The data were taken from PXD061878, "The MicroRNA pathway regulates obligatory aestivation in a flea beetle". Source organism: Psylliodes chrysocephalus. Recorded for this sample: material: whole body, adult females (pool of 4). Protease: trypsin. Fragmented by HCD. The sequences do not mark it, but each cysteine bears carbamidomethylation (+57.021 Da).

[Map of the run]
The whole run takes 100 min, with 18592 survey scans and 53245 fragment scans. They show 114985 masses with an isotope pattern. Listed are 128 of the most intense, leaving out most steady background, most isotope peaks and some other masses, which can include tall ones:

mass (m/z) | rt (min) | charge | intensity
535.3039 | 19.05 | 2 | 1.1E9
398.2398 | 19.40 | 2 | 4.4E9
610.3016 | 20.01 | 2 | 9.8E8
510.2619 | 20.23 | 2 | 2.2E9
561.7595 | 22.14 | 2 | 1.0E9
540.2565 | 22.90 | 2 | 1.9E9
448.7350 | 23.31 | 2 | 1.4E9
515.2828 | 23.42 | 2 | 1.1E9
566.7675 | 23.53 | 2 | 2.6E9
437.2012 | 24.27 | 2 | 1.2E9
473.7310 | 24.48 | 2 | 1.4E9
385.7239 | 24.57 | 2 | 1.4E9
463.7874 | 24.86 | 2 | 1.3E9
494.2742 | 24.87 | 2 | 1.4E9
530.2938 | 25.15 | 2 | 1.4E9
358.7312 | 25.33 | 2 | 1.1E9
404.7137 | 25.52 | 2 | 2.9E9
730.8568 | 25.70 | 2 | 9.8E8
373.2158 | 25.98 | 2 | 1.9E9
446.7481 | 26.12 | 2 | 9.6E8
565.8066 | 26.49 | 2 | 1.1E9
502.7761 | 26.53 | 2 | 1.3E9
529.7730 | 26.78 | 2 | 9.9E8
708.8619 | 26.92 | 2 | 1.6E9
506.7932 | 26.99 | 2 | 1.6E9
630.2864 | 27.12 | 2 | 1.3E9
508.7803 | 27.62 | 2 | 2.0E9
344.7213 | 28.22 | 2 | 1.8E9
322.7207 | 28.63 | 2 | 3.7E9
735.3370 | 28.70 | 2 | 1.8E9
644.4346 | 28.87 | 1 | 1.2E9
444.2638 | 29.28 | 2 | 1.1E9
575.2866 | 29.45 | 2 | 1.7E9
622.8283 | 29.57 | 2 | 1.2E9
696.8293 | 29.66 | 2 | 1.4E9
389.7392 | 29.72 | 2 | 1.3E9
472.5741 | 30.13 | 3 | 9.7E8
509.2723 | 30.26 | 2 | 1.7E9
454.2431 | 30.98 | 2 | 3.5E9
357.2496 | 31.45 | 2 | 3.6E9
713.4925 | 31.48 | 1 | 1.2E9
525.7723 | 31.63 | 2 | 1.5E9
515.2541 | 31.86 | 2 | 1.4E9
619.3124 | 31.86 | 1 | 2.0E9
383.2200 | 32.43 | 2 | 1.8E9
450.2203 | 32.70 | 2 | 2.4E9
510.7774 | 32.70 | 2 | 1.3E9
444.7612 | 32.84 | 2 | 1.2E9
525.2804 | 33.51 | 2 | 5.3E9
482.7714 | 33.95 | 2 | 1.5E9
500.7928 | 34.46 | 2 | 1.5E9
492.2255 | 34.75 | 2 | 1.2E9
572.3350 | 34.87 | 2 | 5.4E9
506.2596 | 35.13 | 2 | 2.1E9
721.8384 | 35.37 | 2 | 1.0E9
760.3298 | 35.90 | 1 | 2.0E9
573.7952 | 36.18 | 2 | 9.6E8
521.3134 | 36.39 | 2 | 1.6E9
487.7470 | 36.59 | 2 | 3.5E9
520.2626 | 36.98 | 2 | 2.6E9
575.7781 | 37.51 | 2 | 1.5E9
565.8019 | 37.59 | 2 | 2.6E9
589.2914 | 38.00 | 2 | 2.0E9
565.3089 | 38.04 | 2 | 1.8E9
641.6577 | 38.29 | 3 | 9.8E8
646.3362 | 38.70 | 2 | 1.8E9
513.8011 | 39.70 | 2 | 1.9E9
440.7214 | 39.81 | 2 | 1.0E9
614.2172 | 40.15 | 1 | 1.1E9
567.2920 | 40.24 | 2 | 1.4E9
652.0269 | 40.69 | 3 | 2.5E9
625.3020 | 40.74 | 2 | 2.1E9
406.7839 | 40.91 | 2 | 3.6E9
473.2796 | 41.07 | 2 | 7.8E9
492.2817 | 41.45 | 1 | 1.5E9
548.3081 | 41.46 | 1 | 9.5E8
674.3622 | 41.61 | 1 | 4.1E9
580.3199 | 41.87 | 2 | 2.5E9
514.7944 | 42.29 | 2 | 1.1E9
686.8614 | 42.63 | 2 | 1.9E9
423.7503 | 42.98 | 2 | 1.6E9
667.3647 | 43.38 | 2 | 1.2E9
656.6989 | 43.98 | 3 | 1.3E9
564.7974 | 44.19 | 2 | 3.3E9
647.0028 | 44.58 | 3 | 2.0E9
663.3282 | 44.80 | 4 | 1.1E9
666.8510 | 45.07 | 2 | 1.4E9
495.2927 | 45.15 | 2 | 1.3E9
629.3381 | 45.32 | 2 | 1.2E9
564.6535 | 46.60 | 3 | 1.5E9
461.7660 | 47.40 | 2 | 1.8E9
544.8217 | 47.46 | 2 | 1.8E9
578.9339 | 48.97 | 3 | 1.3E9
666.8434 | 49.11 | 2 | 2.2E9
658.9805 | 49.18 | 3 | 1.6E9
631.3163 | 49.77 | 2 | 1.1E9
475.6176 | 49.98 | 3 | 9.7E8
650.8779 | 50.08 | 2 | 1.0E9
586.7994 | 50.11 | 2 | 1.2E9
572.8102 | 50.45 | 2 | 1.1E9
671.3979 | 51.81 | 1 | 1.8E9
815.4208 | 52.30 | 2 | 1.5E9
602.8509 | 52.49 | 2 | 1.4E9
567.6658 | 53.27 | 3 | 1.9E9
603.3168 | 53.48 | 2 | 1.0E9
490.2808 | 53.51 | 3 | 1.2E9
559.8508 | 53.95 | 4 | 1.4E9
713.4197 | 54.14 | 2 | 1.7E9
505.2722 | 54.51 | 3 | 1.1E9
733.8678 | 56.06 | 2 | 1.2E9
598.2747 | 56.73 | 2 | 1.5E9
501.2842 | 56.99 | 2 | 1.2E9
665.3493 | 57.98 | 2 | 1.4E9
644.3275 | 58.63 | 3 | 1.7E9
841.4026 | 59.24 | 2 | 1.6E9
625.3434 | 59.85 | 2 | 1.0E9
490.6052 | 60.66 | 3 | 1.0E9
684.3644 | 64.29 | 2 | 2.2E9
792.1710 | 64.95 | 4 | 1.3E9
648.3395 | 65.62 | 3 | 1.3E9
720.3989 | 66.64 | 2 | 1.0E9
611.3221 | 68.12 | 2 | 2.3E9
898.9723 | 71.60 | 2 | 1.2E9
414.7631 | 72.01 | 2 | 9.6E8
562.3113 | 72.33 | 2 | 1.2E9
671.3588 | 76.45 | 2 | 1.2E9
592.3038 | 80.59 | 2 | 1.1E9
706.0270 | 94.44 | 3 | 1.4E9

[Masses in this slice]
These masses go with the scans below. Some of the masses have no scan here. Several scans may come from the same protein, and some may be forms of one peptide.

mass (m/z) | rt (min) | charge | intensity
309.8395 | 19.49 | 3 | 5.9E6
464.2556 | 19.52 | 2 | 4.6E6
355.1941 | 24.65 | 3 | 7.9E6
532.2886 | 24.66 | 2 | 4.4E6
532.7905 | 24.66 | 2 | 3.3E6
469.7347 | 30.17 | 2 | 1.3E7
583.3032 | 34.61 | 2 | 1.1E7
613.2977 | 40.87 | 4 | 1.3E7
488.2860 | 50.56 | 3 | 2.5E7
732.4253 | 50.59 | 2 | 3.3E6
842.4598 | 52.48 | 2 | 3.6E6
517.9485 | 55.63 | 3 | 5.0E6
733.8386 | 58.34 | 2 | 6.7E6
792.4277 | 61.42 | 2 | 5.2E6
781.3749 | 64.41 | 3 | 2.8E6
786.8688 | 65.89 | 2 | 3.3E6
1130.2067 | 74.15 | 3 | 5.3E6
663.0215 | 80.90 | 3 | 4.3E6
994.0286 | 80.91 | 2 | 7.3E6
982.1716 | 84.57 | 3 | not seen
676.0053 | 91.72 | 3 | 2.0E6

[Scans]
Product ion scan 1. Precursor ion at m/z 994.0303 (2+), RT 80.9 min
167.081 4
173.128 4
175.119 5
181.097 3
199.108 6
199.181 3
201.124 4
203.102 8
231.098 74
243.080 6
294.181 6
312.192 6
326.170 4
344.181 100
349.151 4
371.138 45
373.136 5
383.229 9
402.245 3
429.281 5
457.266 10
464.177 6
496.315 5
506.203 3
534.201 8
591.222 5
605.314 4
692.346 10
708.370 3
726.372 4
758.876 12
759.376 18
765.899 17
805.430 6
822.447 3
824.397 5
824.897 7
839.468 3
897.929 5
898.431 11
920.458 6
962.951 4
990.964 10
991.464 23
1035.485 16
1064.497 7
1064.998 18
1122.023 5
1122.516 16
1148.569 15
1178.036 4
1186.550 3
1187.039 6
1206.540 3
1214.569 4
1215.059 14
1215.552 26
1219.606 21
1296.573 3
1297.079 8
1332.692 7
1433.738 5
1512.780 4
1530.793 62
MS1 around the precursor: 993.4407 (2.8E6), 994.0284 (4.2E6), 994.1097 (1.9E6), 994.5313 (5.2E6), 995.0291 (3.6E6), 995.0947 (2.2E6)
Best candidate: TELLPTLAIDDISSELEK
How sure: confident, 99%
Fragment assignments: 344.181 -> b3+, 231.098 -> b2+, 1530.793 -> y14+, 1219.606 -> y11+, 765.899 -> y14++, 1035.485 -> y9+, 1148.569 -> y10+, 457.266 -> b4+, 692.346 -> y6+, 383.229 -> int PTLA, 203.102 -> a2+, 1332.692 -> y12+, 920.458 -> y8+, 805.430 -> y7+, 294.181 -> int LPT-H2O, 199.108 -> int PT, 312.192 -> int LPT, 1433.738 -> y13+, 496.315 -> int PTLAI, 201.124 -> int IS, 173.128 -> int IS-CO, 605.314 -> y5+, 1512.780 -> y14-H2O+, 326.170 -> b3-H2O+, 181.097 -> int PT-H2O, 822.447 -> y15++, 708.370 -> y13-H2O++

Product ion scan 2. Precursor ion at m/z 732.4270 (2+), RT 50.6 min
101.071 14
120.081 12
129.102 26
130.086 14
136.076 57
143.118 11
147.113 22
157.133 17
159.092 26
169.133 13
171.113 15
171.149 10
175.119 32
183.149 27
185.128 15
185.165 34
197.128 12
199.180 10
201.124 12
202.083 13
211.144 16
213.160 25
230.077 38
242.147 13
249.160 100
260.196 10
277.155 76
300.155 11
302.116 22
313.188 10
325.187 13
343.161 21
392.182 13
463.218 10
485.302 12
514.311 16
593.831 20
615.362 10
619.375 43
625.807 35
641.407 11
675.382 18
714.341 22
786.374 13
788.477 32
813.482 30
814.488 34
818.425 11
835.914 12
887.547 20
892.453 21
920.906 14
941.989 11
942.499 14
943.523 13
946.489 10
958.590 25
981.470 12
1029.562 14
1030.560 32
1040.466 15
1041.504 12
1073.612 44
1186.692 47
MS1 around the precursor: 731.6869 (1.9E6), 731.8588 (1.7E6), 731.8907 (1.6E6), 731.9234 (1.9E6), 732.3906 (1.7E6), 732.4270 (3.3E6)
Best candidate: IYLDAVFRPQLK selected as M+1
How sure: confident, 99%
Fragment assignments: 249.160 -> a2+, 277.155 -> b2+, 136.076 -> immonium Y, 1186.692 -> y10+, 1073.612 -> y9+, 788.477 -> y6+, 129.102 -> y1-H2O+, 958.590 -> y8+, 147.113 -> y1+, 887.547 -> y7+, 130.086 -> y1-NH3+, 101.071 -> immonium Q, 392.182 -> int YLD, 120.081 -> immonium F, 485.302 -> y4+, 300.155 -> int LDA, 641.407 -> y5+, 260.196 -> y2+, 463.218 -> int YLDA

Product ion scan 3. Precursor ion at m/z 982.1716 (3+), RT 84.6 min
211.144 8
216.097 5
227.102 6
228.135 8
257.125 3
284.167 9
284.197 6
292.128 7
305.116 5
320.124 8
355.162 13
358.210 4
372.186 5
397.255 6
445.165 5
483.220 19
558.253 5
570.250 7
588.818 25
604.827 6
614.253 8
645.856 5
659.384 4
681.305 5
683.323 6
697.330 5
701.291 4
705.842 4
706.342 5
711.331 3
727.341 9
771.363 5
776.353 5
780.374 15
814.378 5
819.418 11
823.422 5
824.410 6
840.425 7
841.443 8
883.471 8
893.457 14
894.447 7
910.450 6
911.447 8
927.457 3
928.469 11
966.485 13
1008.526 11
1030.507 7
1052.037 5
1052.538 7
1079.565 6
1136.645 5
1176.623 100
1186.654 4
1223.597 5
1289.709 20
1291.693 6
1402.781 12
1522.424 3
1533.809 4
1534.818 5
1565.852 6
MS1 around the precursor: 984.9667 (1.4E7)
Best candidate: GILNTNDLSPEQQMLLPLFCYVIHK selected as M+1
How sure: likely, 80%
Fragment assignments: 1176.623 -> y9+, 588.818 -> y9++, 1289.709 -> y10+, 483.220 -> int PEQQ, 780.374 -> int PLFCYV, 355.162 -> int PEQ, 966.485 -> y7+, 1402.781 -> y11+, 1008.526 -> y16++, 819.418 -> y6+, 928.469 -> b9+, 727.341 -> int PEQQML, 284.167 -> y2+, 228.135 -> int LN, 841.443 -> b8+, 911.447 -> b9-NH3+, 211.144 -> int LP, 1052.538 -> y17++ isotope, 824.410 -> b8-NH3+, 910.450 -> b9-H2O+, 227.102 -> int PE, 1079.565 -> y8+, 397.255 -> y3+, 284.197 -> b3+, 216.097 -> int NT, 1534.818 -> y12+ isotope, 681.305 -> int PLFCY, 823.422 -> b8-H2O+, 1052.037 -> y17++, 445.165 -> int NTND, 659.384 -> y5+, 1533.809 -> y12+, 358.210 -> int PLF, 711.331 -> b7-NH3+, 257.125 -> int QQ

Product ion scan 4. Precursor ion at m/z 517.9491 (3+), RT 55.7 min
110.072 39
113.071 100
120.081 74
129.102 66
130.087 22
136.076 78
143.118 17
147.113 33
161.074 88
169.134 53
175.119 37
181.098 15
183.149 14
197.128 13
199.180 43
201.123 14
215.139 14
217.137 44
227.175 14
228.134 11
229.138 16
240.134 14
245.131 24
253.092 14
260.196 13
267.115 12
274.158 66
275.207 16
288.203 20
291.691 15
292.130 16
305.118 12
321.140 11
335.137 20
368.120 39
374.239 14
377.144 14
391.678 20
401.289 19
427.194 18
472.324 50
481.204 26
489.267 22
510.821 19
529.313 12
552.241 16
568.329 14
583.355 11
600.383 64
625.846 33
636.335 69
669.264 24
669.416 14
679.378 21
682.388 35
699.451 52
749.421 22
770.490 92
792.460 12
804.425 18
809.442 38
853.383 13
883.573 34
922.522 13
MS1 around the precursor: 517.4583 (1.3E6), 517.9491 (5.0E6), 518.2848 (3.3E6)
Best candidate: GLSEKDKQ[+0.9840]IIYEK
How sure: possible, 40%
Fragment assignments: 136.076 -> immonium Y, 129.102 -> y1-H2O+, 147.113 -> y1+, 130.087 -> y1-NH3+, 143.118 -> a2+, 240.134 -> b3-H2O+, 922.522 -> y7+

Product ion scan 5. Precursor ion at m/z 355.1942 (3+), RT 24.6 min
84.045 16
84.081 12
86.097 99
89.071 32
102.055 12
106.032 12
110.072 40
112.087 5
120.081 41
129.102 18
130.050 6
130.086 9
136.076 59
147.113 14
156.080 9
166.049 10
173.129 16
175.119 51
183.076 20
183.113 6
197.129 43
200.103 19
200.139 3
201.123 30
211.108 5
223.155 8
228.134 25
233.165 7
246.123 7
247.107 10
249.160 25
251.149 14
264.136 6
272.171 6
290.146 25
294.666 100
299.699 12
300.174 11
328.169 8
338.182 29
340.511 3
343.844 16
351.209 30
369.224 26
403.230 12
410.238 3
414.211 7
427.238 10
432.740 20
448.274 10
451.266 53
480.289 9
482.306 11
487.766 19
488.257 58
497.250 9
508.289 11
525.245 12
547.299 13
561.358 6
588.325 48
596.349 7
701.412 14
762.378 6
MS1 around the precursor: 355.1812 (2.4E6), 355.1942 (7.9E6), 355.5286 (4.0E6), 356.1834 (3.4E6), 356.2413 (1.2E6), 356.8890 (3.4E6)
Best candidate: AQYLHLYR
How sure: confident, 99%
Fragment assignments: 294.666 -> y4++, 86.097 -> immonium L/I, 136.076 -> immonium Y, 488.257 -> y7-NH3++, 451.266 -> y3+, 175.119 -> y1+, 588.325 -> y4+, 110.072 -> immonium H, 351.209 -> y5++, 338.182 -> y2+, 432.740 -> y6++, 183.076 -> b2-NH3+, 200.103 -> b2+, 84.045 -> immonium Q-NH3, 251.149 -> int LH, 701.412 -> y5+, 223.155 -> int LH-CO, 414.211 -> int YLH, 112.087 -> immonium R-NH3

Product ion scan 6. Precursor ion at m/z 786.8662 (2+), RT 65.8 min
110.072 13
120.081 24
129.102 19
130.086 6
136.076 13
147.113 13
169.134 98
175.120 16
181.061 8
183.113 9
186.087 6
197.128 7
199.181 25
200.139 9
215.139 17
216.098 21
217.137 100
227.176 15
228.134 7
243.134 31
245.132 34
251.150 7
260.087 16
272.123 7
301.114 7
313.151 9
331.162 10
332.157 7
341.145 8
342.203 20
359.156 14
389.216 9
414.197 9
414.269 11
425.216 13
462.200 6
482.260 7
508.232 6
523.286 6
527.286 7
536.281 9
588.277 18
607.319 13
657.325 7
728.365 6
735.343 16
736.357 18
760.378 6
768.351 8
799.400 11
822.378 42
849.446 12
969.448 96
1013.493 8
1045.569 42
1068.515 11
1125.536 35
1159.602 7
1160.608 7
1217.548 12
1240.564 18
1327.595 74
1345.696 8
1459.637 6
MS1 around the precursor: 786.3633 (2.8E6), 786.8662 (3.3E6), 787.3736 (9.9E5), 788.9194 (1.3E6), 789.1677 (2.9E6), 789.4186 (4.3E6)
Best candidate: LMSDGVFSFYSYR selected as M+1
How sure: confident, 99%
Fragment assignments: 217.137 -> a2+, 969.448 -> y7+, 1327.595 -> y11+, 822.378 -> y6+, 1125.536 -> y9+, 245.132 -> b2+, 120.081 -> immonium F, 1240.564 -> y10+, 588.277 -> y4+, 735.343 -> y5+, 175.120 -> y1+, 260.087 -> int SDG, 359.156 -> int SDGV, 136.076 -> immonium Y, 425.216 -> y3+, 1068.515 -> y8+, 272.123 -> int DGV

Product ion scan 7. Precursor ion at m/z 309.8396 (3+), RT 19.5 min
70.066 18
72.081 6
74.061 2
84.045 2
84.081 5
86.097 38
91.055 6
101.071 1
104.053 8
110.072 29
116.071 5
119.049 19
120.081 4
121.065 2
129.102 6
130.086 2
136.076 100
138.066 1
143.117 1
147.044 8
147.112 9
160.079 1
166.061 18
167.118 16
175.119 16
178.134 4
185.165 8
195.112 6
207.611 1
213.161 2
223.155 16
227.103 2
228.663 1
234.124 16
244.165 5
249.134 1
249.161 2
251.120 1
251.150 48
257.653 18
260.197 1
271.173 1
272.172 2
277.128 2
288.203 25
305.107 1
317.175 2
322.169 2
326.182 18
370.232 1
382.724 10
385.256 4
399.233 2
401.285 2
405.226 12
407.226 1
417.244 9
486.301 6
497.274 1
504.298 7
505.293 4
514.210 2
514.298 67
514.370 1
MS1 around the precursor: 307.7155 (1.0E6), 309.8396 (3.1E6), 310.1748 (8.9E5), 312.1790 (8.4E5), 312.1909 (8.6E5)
Best candidate: YLHPELR
How sure: confident, 98%
Fragment assignments: 136.076 -> immonium Y, 514.298 -> y4+, 251.150 -> int LH, 86.097 -> immonium L/I, 110.072 -> immonium H, 288.203 -> y2+, 257.653 -> y4++, 70.066 -> immonium P, 326.182 -> y5++, 175.119 -> y1+, 223.155 -> int LH-CO, 382.724 -> y6++, 417.244 -> y3+, 84.045 -> immonium E-H2O, 227.103 -> int PE, 399.233 -> y3-H2O+, 317.175 -> y5-H2O++, 249.161 -> a2+, 497.274 -> y4-NH3+, 207.611 -> b3++

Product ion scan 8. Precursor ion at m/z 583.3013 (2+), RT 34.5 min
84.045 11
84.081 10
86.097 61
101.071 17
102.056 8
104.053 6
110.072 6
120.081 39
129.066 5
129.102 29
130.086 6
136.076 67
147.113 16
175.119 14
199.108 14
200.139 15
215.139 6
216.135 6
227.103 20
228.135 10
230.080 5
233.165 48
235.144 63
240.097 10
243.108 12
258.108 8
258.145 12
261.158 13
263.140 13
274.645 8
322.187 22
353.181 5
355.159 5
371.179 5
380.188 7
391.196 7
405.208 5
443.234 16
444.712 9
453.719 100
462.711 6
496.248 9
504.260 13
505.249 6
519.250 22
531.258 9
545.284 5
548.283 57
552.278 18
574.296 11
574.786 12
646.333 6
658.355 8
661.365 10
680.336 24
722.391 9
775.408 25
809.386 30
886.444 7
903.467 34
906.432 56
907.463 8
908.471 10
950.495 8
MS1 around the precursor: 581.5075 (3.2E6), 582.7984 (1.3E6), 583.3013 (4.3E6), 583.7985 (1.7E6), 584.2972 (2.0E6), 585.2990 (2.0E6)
Best candidate: YVQNIPEFR
How sure: confident, 99%
Fragment assignments: 136.076 -> immonium Y, 235.144 -> a2+, 86.097 -> immonium L/I, 548.283 -> y4+, 120.081 -> immonium F, 903.467 -> y7+, 775.408 -> y6+, 322.187 -> y2+, 227.103 -> int PE, 101.071 -> immonium Q, 443.234 -> y7-H2O++, 200.139 -> int VQ-CO, 199.108 -> int PE-CO, 175.119 -> y1+, 263.140 -> b2+, 574.786 -> p-NH3++, 243.108 -> int QN, 84.045 -> immonium E-H2O, 574.296 -> p-H2O++, 661.365 -> y5+, 228.135 -> int VQ, 531.258 -> y4-NH3+, 274.645 -> y4++, 102.056 -> immonium E, 886.444 -> y7-NH3+, 391.196 -> b3+

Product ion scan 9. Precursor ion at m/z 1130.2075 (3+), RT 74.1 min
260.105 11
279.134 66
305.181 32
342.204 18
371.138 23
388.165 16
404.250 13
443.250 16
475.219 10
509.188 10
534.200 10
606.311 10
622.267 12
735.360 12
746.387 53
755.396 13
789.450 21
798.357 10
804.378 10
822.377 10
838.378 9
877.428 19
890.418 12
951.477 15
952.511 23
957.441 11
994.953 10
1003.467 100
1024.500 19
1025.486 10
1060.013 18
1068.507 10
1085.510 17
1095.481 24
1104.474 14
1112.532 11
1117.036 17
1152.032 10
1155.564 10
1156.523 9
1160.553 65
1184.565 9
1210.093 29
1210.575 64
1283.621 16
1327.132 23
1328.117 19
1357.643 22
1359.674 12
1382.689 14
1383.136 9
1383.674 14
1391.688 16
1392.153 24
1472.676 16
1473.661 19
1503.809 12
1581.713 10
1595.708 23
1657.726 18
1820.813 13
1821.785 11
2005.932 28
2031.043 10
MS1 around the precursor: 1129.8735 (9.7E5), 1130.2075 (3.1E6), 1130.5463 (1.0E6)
Best candidate: ILDTYESFVSNLPEAINCHVQSDTSYVTGK selected as M+1
How sure: confident, 99%
Fragment assignments: 1003.467 -> y18++, 1160.553 -> y21++, 305.181 -> y3+, 1210.093 -> y22++, 2005.932 -> y18+, 1327.132 -> y24++, 1595.708 -> y14+, 1060.013 -> y19++, 342.204 -> b3+, 1117.036 -> y20++, 1085.510 -> y10+, 1283.621 -> y23++, 443.250 -> b4+, 388.165 -> int INC, 1382.689 -> b12+, 404.250 -> y4+, 755.396 -> y7+, 735.360 -> b6+, 890.418 -> y16++, 957.441 -> y9+, 1152.032 -> b20++, 798.357 -> y14++, 994.953 -> y18-NH3++, 1068.507 -> b9+, 822.377 -> b7+, 509.188 -> int DTYE, 1155.564 -> b10+, 804.378 -> b7-H2O+, 606.311 -> b5+, 1383.136 -> y25-NH3++, 1184.565 -> y11+

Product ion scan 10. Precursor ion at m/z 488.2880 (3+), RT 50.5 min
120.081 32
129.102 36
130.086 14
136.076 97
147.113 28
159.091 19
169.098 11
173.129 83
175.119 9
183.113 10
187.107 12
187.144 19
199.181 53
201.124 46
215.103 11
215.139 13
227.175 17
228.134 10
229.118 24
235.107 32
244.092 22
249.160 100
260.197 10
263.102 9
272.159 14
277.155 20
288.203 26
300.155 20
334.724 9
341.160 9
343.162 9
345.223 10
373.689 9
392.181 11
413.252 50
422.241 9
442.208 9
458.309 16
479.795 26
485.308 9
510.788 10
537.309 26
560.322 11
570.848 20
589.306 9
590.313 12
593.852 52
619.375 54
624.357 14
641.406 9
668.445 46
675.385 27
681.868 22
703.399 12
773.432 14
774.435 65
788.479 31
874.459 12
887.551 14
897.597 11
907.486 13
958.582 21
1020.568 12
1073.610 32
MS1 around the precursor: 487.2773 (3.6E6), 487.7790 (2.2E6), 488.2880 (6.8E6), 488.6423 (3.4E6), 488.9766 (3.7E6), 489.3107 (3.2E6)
Best candidate: IYLDAVFRPQLK
How sure: confident, 99%
Fragment assignments: 249.160 -> a2+, 136.076 -> immonium Y, 593.852 -> y10++, 129.102 -> y1-H2O+, 1073.610 -> y9+, 120.081 -> immonium F, 788.479 -> y6+, 147.113 -> y1+, 675.385 -> y11++, 479.795 -> y8++, 537.309 -> y9++, 958.582 -> y8+, 277.155 -> b2+, 300.155 -> int LDA, 130.086 -> y1-NH3+, 887.551 -> y7+, 392.181 -> int YLD, 260.197 -> y2+, 641.406 -> y5+, 485.308 -> y4+

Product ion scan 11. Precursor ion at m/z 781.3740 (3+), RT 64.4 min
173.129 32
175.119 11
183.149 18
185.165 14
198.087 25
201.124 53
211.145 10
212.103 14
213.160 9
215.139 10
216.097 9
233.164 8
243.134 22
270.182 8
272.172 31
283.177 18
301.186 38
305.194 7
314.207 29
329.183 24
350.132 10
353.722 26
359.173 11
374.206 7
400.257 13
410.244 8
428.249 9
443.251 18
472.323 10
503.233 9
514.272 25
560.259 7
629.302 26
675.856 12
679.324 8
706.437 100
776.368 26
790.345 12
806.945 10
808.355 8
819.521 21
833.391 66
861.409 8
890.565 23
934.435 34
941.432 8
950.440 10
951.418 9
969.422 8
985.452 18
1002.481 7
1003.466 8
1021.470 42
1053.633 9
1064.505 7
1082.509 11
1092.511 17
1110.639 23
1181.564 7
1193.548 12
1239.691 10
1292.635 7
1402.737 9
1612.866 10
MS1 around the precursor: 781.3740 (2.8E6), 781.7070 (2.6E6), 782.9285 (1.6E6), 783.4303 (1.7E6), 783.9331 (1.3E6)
Best candidate: SLIEPNFSGGFTASTGFDNQPR
How sure: confident, 99%
Fragment assignments: 833.391 -> y7+, 201.124 -> b2+, 1021.470 -> y9+, 934.435 -> y8+, 173.129 -> a2+, 272.172 -> y2+, 314.207 -> b3+, 776.368 -> y6+, 629.302 -> y5+, 514.272 -> y4+, 243.134 -> int IE, 443.251 -> b4+, 985.452 -> b10-NH3+, 1092.511 -> y10+, 212.103 -> int PN, 1193.548 -> y11+, 175.119 -> y1+, 359.173 -> int PNF, 215.139 -> int IE-CO, 950.440 -> y18++, 941.432 -> y18-H2O++, 1003.466 -> y9-H2O+, 1002.481 -> b10+

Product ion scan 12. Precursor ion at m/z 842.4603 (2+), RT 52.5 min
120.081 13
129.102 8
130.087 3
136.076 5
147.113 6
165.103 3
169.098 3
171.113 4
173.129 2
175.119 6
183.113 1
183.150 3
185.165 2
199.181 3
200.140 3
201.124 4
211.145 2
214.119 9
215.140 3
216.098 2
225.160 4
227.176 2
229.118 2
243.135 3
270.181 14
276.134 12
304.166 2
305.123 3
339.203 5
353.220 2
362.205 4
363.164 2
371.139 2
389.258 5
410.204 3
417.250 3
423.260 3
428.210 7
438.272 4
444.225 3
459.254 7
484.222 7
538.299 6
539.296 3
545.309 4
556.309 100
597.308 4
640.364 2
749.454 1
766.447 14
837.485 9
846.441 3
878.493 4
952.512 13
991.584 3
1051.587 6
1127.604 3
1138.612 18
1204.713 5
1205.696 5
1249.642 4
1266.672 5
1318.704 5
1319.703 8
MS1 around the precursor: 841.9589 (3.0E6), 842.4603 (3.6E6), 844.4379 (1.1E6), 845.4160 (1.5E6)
Best candidate: LGVFQSVDAPIPPSQK selected as M+1
How sure: confident, 99%
Fragment assignments: 556.309 -> y5+, 1138.612 -> y11+, 766.447 -> y7+, 270.181 -> b3+, 120.081 -> immonium F, 952.512 -> y9+, 276.134 -> int FQ, 837.485 -> y8+, 129.102 -> y1-H2O+, 459.254 -> y4+, 538.299 -> y5-H2O+, 1051.587 -> y10+, 147.113 -> y1+, 1266.672 -> y12+, 389.258 -> a4+, 1249.642 -> y12-NH3+, 362.205 -> y3+, 545.309 -> b5+, 171.113 -> b2+, 169.098 -> int AP, 1127.604 -> b11+, 130.087 -> y1-NH3+, 410.204 -> int PPSQ, 183.150 -> int PI-CO, 846.441 -> b8+, 417.250 -> b4+, 304.166 -> int GVF, 216.098 -> int QS, 211.145 -> int PI, 363.164 -> int FQS

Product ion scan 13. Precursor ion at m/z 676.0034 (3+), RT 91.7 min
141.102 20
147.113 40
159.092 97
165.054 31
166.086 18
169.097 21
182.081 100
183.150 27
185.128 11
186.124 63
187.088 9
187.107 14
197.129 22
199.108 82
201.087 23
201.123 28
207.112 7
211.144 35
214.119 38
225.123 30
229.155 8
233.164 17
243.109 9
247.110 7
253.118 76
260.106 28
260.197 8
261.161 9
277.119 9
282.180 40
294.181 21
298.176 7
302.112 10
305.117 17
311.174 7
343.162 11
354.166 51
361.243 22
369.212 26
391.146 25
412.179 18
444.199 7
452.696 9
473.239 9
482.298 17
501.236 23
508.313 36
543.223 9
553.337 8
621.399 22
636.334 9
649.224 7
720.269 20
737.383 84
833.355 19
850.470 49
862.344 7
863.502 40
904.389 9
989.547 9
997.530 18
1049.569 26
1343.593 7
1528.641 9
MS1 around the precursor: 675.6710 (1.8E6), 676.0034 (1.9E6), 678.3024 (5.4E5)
Best candidate: NVESMWDIWNQIFTIK selected as M+2
How sure: confident, 99%
Fragment assignments: 159.092 -> immonium W, 186.124 -> a2+, 863.502 -> y7+, 147.113 -> y1+, 214.119 -> b2+, 508.313 -> y4+, 1049.569 -> y8+, 621.399 -> y5+, 361.243 -> y3+, 412.179 -> b4-H2O+, 343.162 -> b3+, 543.223 -> b5-H2O+, 260.197 -> y2+, 862.344 -> b7+

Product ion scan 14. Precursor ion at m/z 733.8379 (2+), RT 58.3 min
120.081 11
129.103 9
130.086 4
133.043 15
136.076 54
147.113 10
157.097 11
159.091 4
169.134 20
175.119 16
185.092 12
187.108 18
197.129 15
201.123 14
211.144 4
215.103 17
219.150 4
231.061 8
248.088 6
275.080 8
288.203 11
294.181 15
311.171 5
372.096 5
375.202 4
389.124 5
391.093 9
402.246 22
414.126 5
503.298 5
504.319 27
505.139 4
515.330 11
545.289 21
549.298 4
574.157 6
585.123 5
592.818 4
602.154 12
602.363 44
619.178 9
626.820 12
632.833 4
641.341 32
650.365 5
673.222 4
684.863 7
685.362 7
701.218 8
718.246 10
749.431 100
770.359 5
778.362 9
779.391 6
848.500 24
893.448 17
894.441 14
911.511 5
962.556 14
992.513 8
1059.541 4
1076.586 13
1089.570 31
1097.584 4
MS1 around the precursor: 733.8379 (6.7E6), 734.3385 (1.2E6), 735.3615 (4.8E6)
Best candidate: DDCNNVFSINLR
How sure: confident, 99%
Fragment assignments: 749.431 -> y6+, 602.363 -> y5+, 848.500 -> y7+, 402.246 -> y3+, 175.119 -> y1+, 133.043 -> immonium C(cam), 1076.586 -> y9+, 602.154 -> b5-NH3+, 120.081 -> immonium F, 288.203 -> y2+, 515.330 -> y4+, 718.246 -> b6+, 619.178 -> b5+, 391.093 -> b3+, 231.061 -> b2+, 701.218 -> b6-NH3+, 389.124 -> int CNN, 505.139 -> b4+

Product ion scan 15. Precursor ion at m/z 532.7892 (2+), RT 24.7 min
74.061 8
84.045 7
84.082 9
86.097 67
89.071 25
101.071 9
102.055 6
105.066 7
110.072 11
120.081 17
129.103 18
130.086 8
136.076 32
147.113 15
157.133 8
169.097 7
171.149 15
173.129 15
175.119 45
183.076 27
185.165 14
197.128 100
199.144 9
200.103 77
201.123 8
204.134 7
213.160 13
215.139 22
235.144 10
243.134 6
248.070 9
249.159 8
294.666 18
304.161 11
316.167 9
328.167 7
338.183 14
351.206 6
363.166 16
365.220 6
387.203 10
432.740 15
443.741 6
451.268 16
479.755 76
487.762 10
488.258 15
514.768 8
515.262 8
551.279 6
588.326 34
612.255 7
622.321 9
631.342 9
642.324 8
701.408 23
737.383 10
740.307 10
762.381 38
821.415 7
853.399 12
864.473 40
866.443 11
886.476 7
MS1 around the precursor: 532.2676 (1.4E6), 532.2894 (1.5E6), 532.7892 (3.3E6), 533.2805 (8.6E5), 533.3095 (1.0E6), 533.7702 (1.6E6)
Best candidate: AQYLHLYR selected as M+1
How sure: confident, 99%
Fragment assignments: 200.103 -> b2+, 86.097 -> immonium L/I, 175.119 -> y1+, 864.473 -> y6+, 588.326 -> y4+, 136.076 -> immonium Y, 183.076 -> b2-NH3+, 701.408 -> y5+, 294.666 -> y4++, 363.166 -> b3+, 451.268 -> y3+, 488.258 -> y7-NH3++, 432.740 -> y6++, 338.183 -> y2+, 110.072 -> immonium H, 101.071 -> immonium Q, 84.045 -> immonium Q-NH3, 351.206 -> y5++

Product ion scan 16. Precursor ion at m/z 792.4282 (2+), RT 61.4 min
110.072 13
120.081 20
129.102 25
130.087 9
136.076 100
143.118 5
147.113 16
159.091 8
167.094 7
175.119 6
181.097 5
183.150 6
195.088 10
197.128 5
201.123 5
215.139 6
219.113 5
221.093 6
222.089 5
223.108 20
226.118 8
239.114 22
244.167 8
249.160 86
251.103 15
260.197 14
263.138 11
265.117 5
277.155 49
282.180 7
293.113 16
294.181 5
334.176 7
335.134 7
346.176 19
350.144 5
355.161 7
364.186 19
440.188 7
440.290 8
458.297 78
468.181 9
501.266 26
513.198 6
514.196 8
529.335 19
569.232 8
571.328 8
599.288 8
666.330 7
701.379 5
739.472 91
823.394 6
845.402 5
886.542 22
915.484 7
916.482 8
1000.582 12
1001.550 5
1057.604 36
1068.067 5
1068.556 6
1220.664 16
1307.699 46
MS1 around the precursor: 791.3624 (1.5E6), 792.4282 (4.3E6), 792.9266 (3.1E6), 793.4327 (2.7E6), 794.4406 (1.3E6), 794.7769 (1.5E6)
Best candidate: IYSYGNFPLAPTLK
How sure: confident, 99%
Fragment assignments: 136.076 -> immonium Y, 739.472 -> y7+, 249.160 -> a2+, 458.297 -> y4+, 277.155 -> b2+, 1307.699 -> y12+, 1057.604 -> y10+, 129.102 -> y1-H2O+, 886.542 -> y8+, 120.081 -> immonium F, 223.108 -> int YS-CO, 364.186 -> b3+, 529.335 -> y5+, 346.176 -> b3-H2O+, 147.113 -> y1+, 1220.664 -> y11+, 251.103 -> int YS, 260.197 -> y2+, 1000.582 -> y9+, 130.087 -> y1-NH3+, 440.290 -> y4-H2O+, 282.180 -> int PLA, 335.134 -> int YGN, 215.139 -> int TL, 221.093 -> int YG, 197.128 -> int TL-H2O

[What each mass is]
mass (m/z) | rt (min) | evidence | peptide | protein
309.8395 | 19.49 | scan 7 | YLHPELR | Presequence protease, mitochondrial (A0A9P0CNM9)
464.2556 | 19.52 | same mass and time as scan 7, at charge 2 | YLHPELR | Presequence protease, mitochondrial (A0A9P0CNM9)
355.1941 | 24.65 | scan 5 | AQYLHLYR | Presequence protease, mitochondrial (A0A9P0CNM9)
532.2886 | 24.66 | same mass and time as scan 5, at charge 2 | AQYLHLYR | Presequence protease, mitochondrial (A0A9P0CNM9)
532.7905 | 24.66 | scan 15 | AQYLHLYR selected as M+1 | Presequence protease, mitochondrial (A0A9P0CNM9)
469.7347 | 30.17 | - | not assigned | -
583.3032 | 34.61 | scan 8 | YVQNIPEFR | Presequence protease, mitochondrial (A0A9P0CNM9)
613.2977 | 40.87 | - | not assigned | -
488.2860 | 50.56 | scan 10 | IYLDAVFRPQLK | Presequence protease, mitochondrial (A0A9P0CNM9)
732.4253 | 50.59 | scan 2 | IYLDAVFRPQLK selected as M+1 | Presequence protease, mitochondrial (A0A9P0CNM9)
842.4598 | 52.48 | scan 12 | LGVFQSVDAPIPPSQK selected as M+1 | Presequence protease, mitochondrial (A0A9P0CNM9)
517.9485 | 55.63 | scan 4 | GLSEKDKQ[+0.9840]IIYEK (only a guess) | Presequence protease, mitochondrial (A0A9P0CNM9), if the peptide is right
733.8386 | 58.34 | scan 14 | DDCNNVFSINLR | Presequence protease, mitochondrial (A0A9P0CNM9)
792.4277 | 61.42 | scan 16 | IYSYGNFPLAPTLK | Presequence protease, mitochondrial (A0A9P0CNM9)
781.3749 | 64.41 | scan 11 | SLIEPNFSGGFTASTGFDNQPR | Presequence protease, mitochondrial (A0A9P0CNM9)
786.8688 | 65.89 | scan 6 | LMSDGVFSFYSYR selected as M+1 | Presequence protease, mitochondrial (A0A9P0CNM9)
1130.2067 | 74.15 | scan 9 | ILDTYESFVSNLPEAINCHVQSDTSYVTGK selected as M+1 | Presequence protease, mitochondrial (A0A9P0CNM9)
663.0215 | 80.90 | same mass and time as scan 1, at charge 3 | TELLPTLAIDDISSELEK | Presequence protease, mitochondrial (A0A9P0CNM9)
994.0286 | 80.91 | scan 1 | TELLPTLAIDDISSELEK | Presequence protease, mitochondrial (A0A9P0CNM9)
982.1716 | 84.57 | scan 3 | GILNTNDLSPEQQMLLPLFCYVIHK selected as M+1 (uncertain) | Presequence protease, mitochondrial (A0A9P0CNM9), if the peptide is right
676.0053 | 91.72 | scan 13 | NVESMWDIWNQIFTIK selected as M+2 | Presequence protease, mitochondrial (A0A9P0CNM9)

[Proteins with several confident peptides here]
- Scans 1, 2, 5, 6, 7, 8, 9, 10, 11, 12, 13, 14, 15 and 16: 12 peptides of Presequence protease, mitochondrial (PSYICH_LOCUS6277, A0A9P0CNM9). These scans cover residues 55-63, 76-95, 164-175, 267-280, 367-388, 557-574, 678-693, 794-823, 873-879, 891-903 and 938-953 of its 1027 residues. Scans 3 and 4 may belong here too.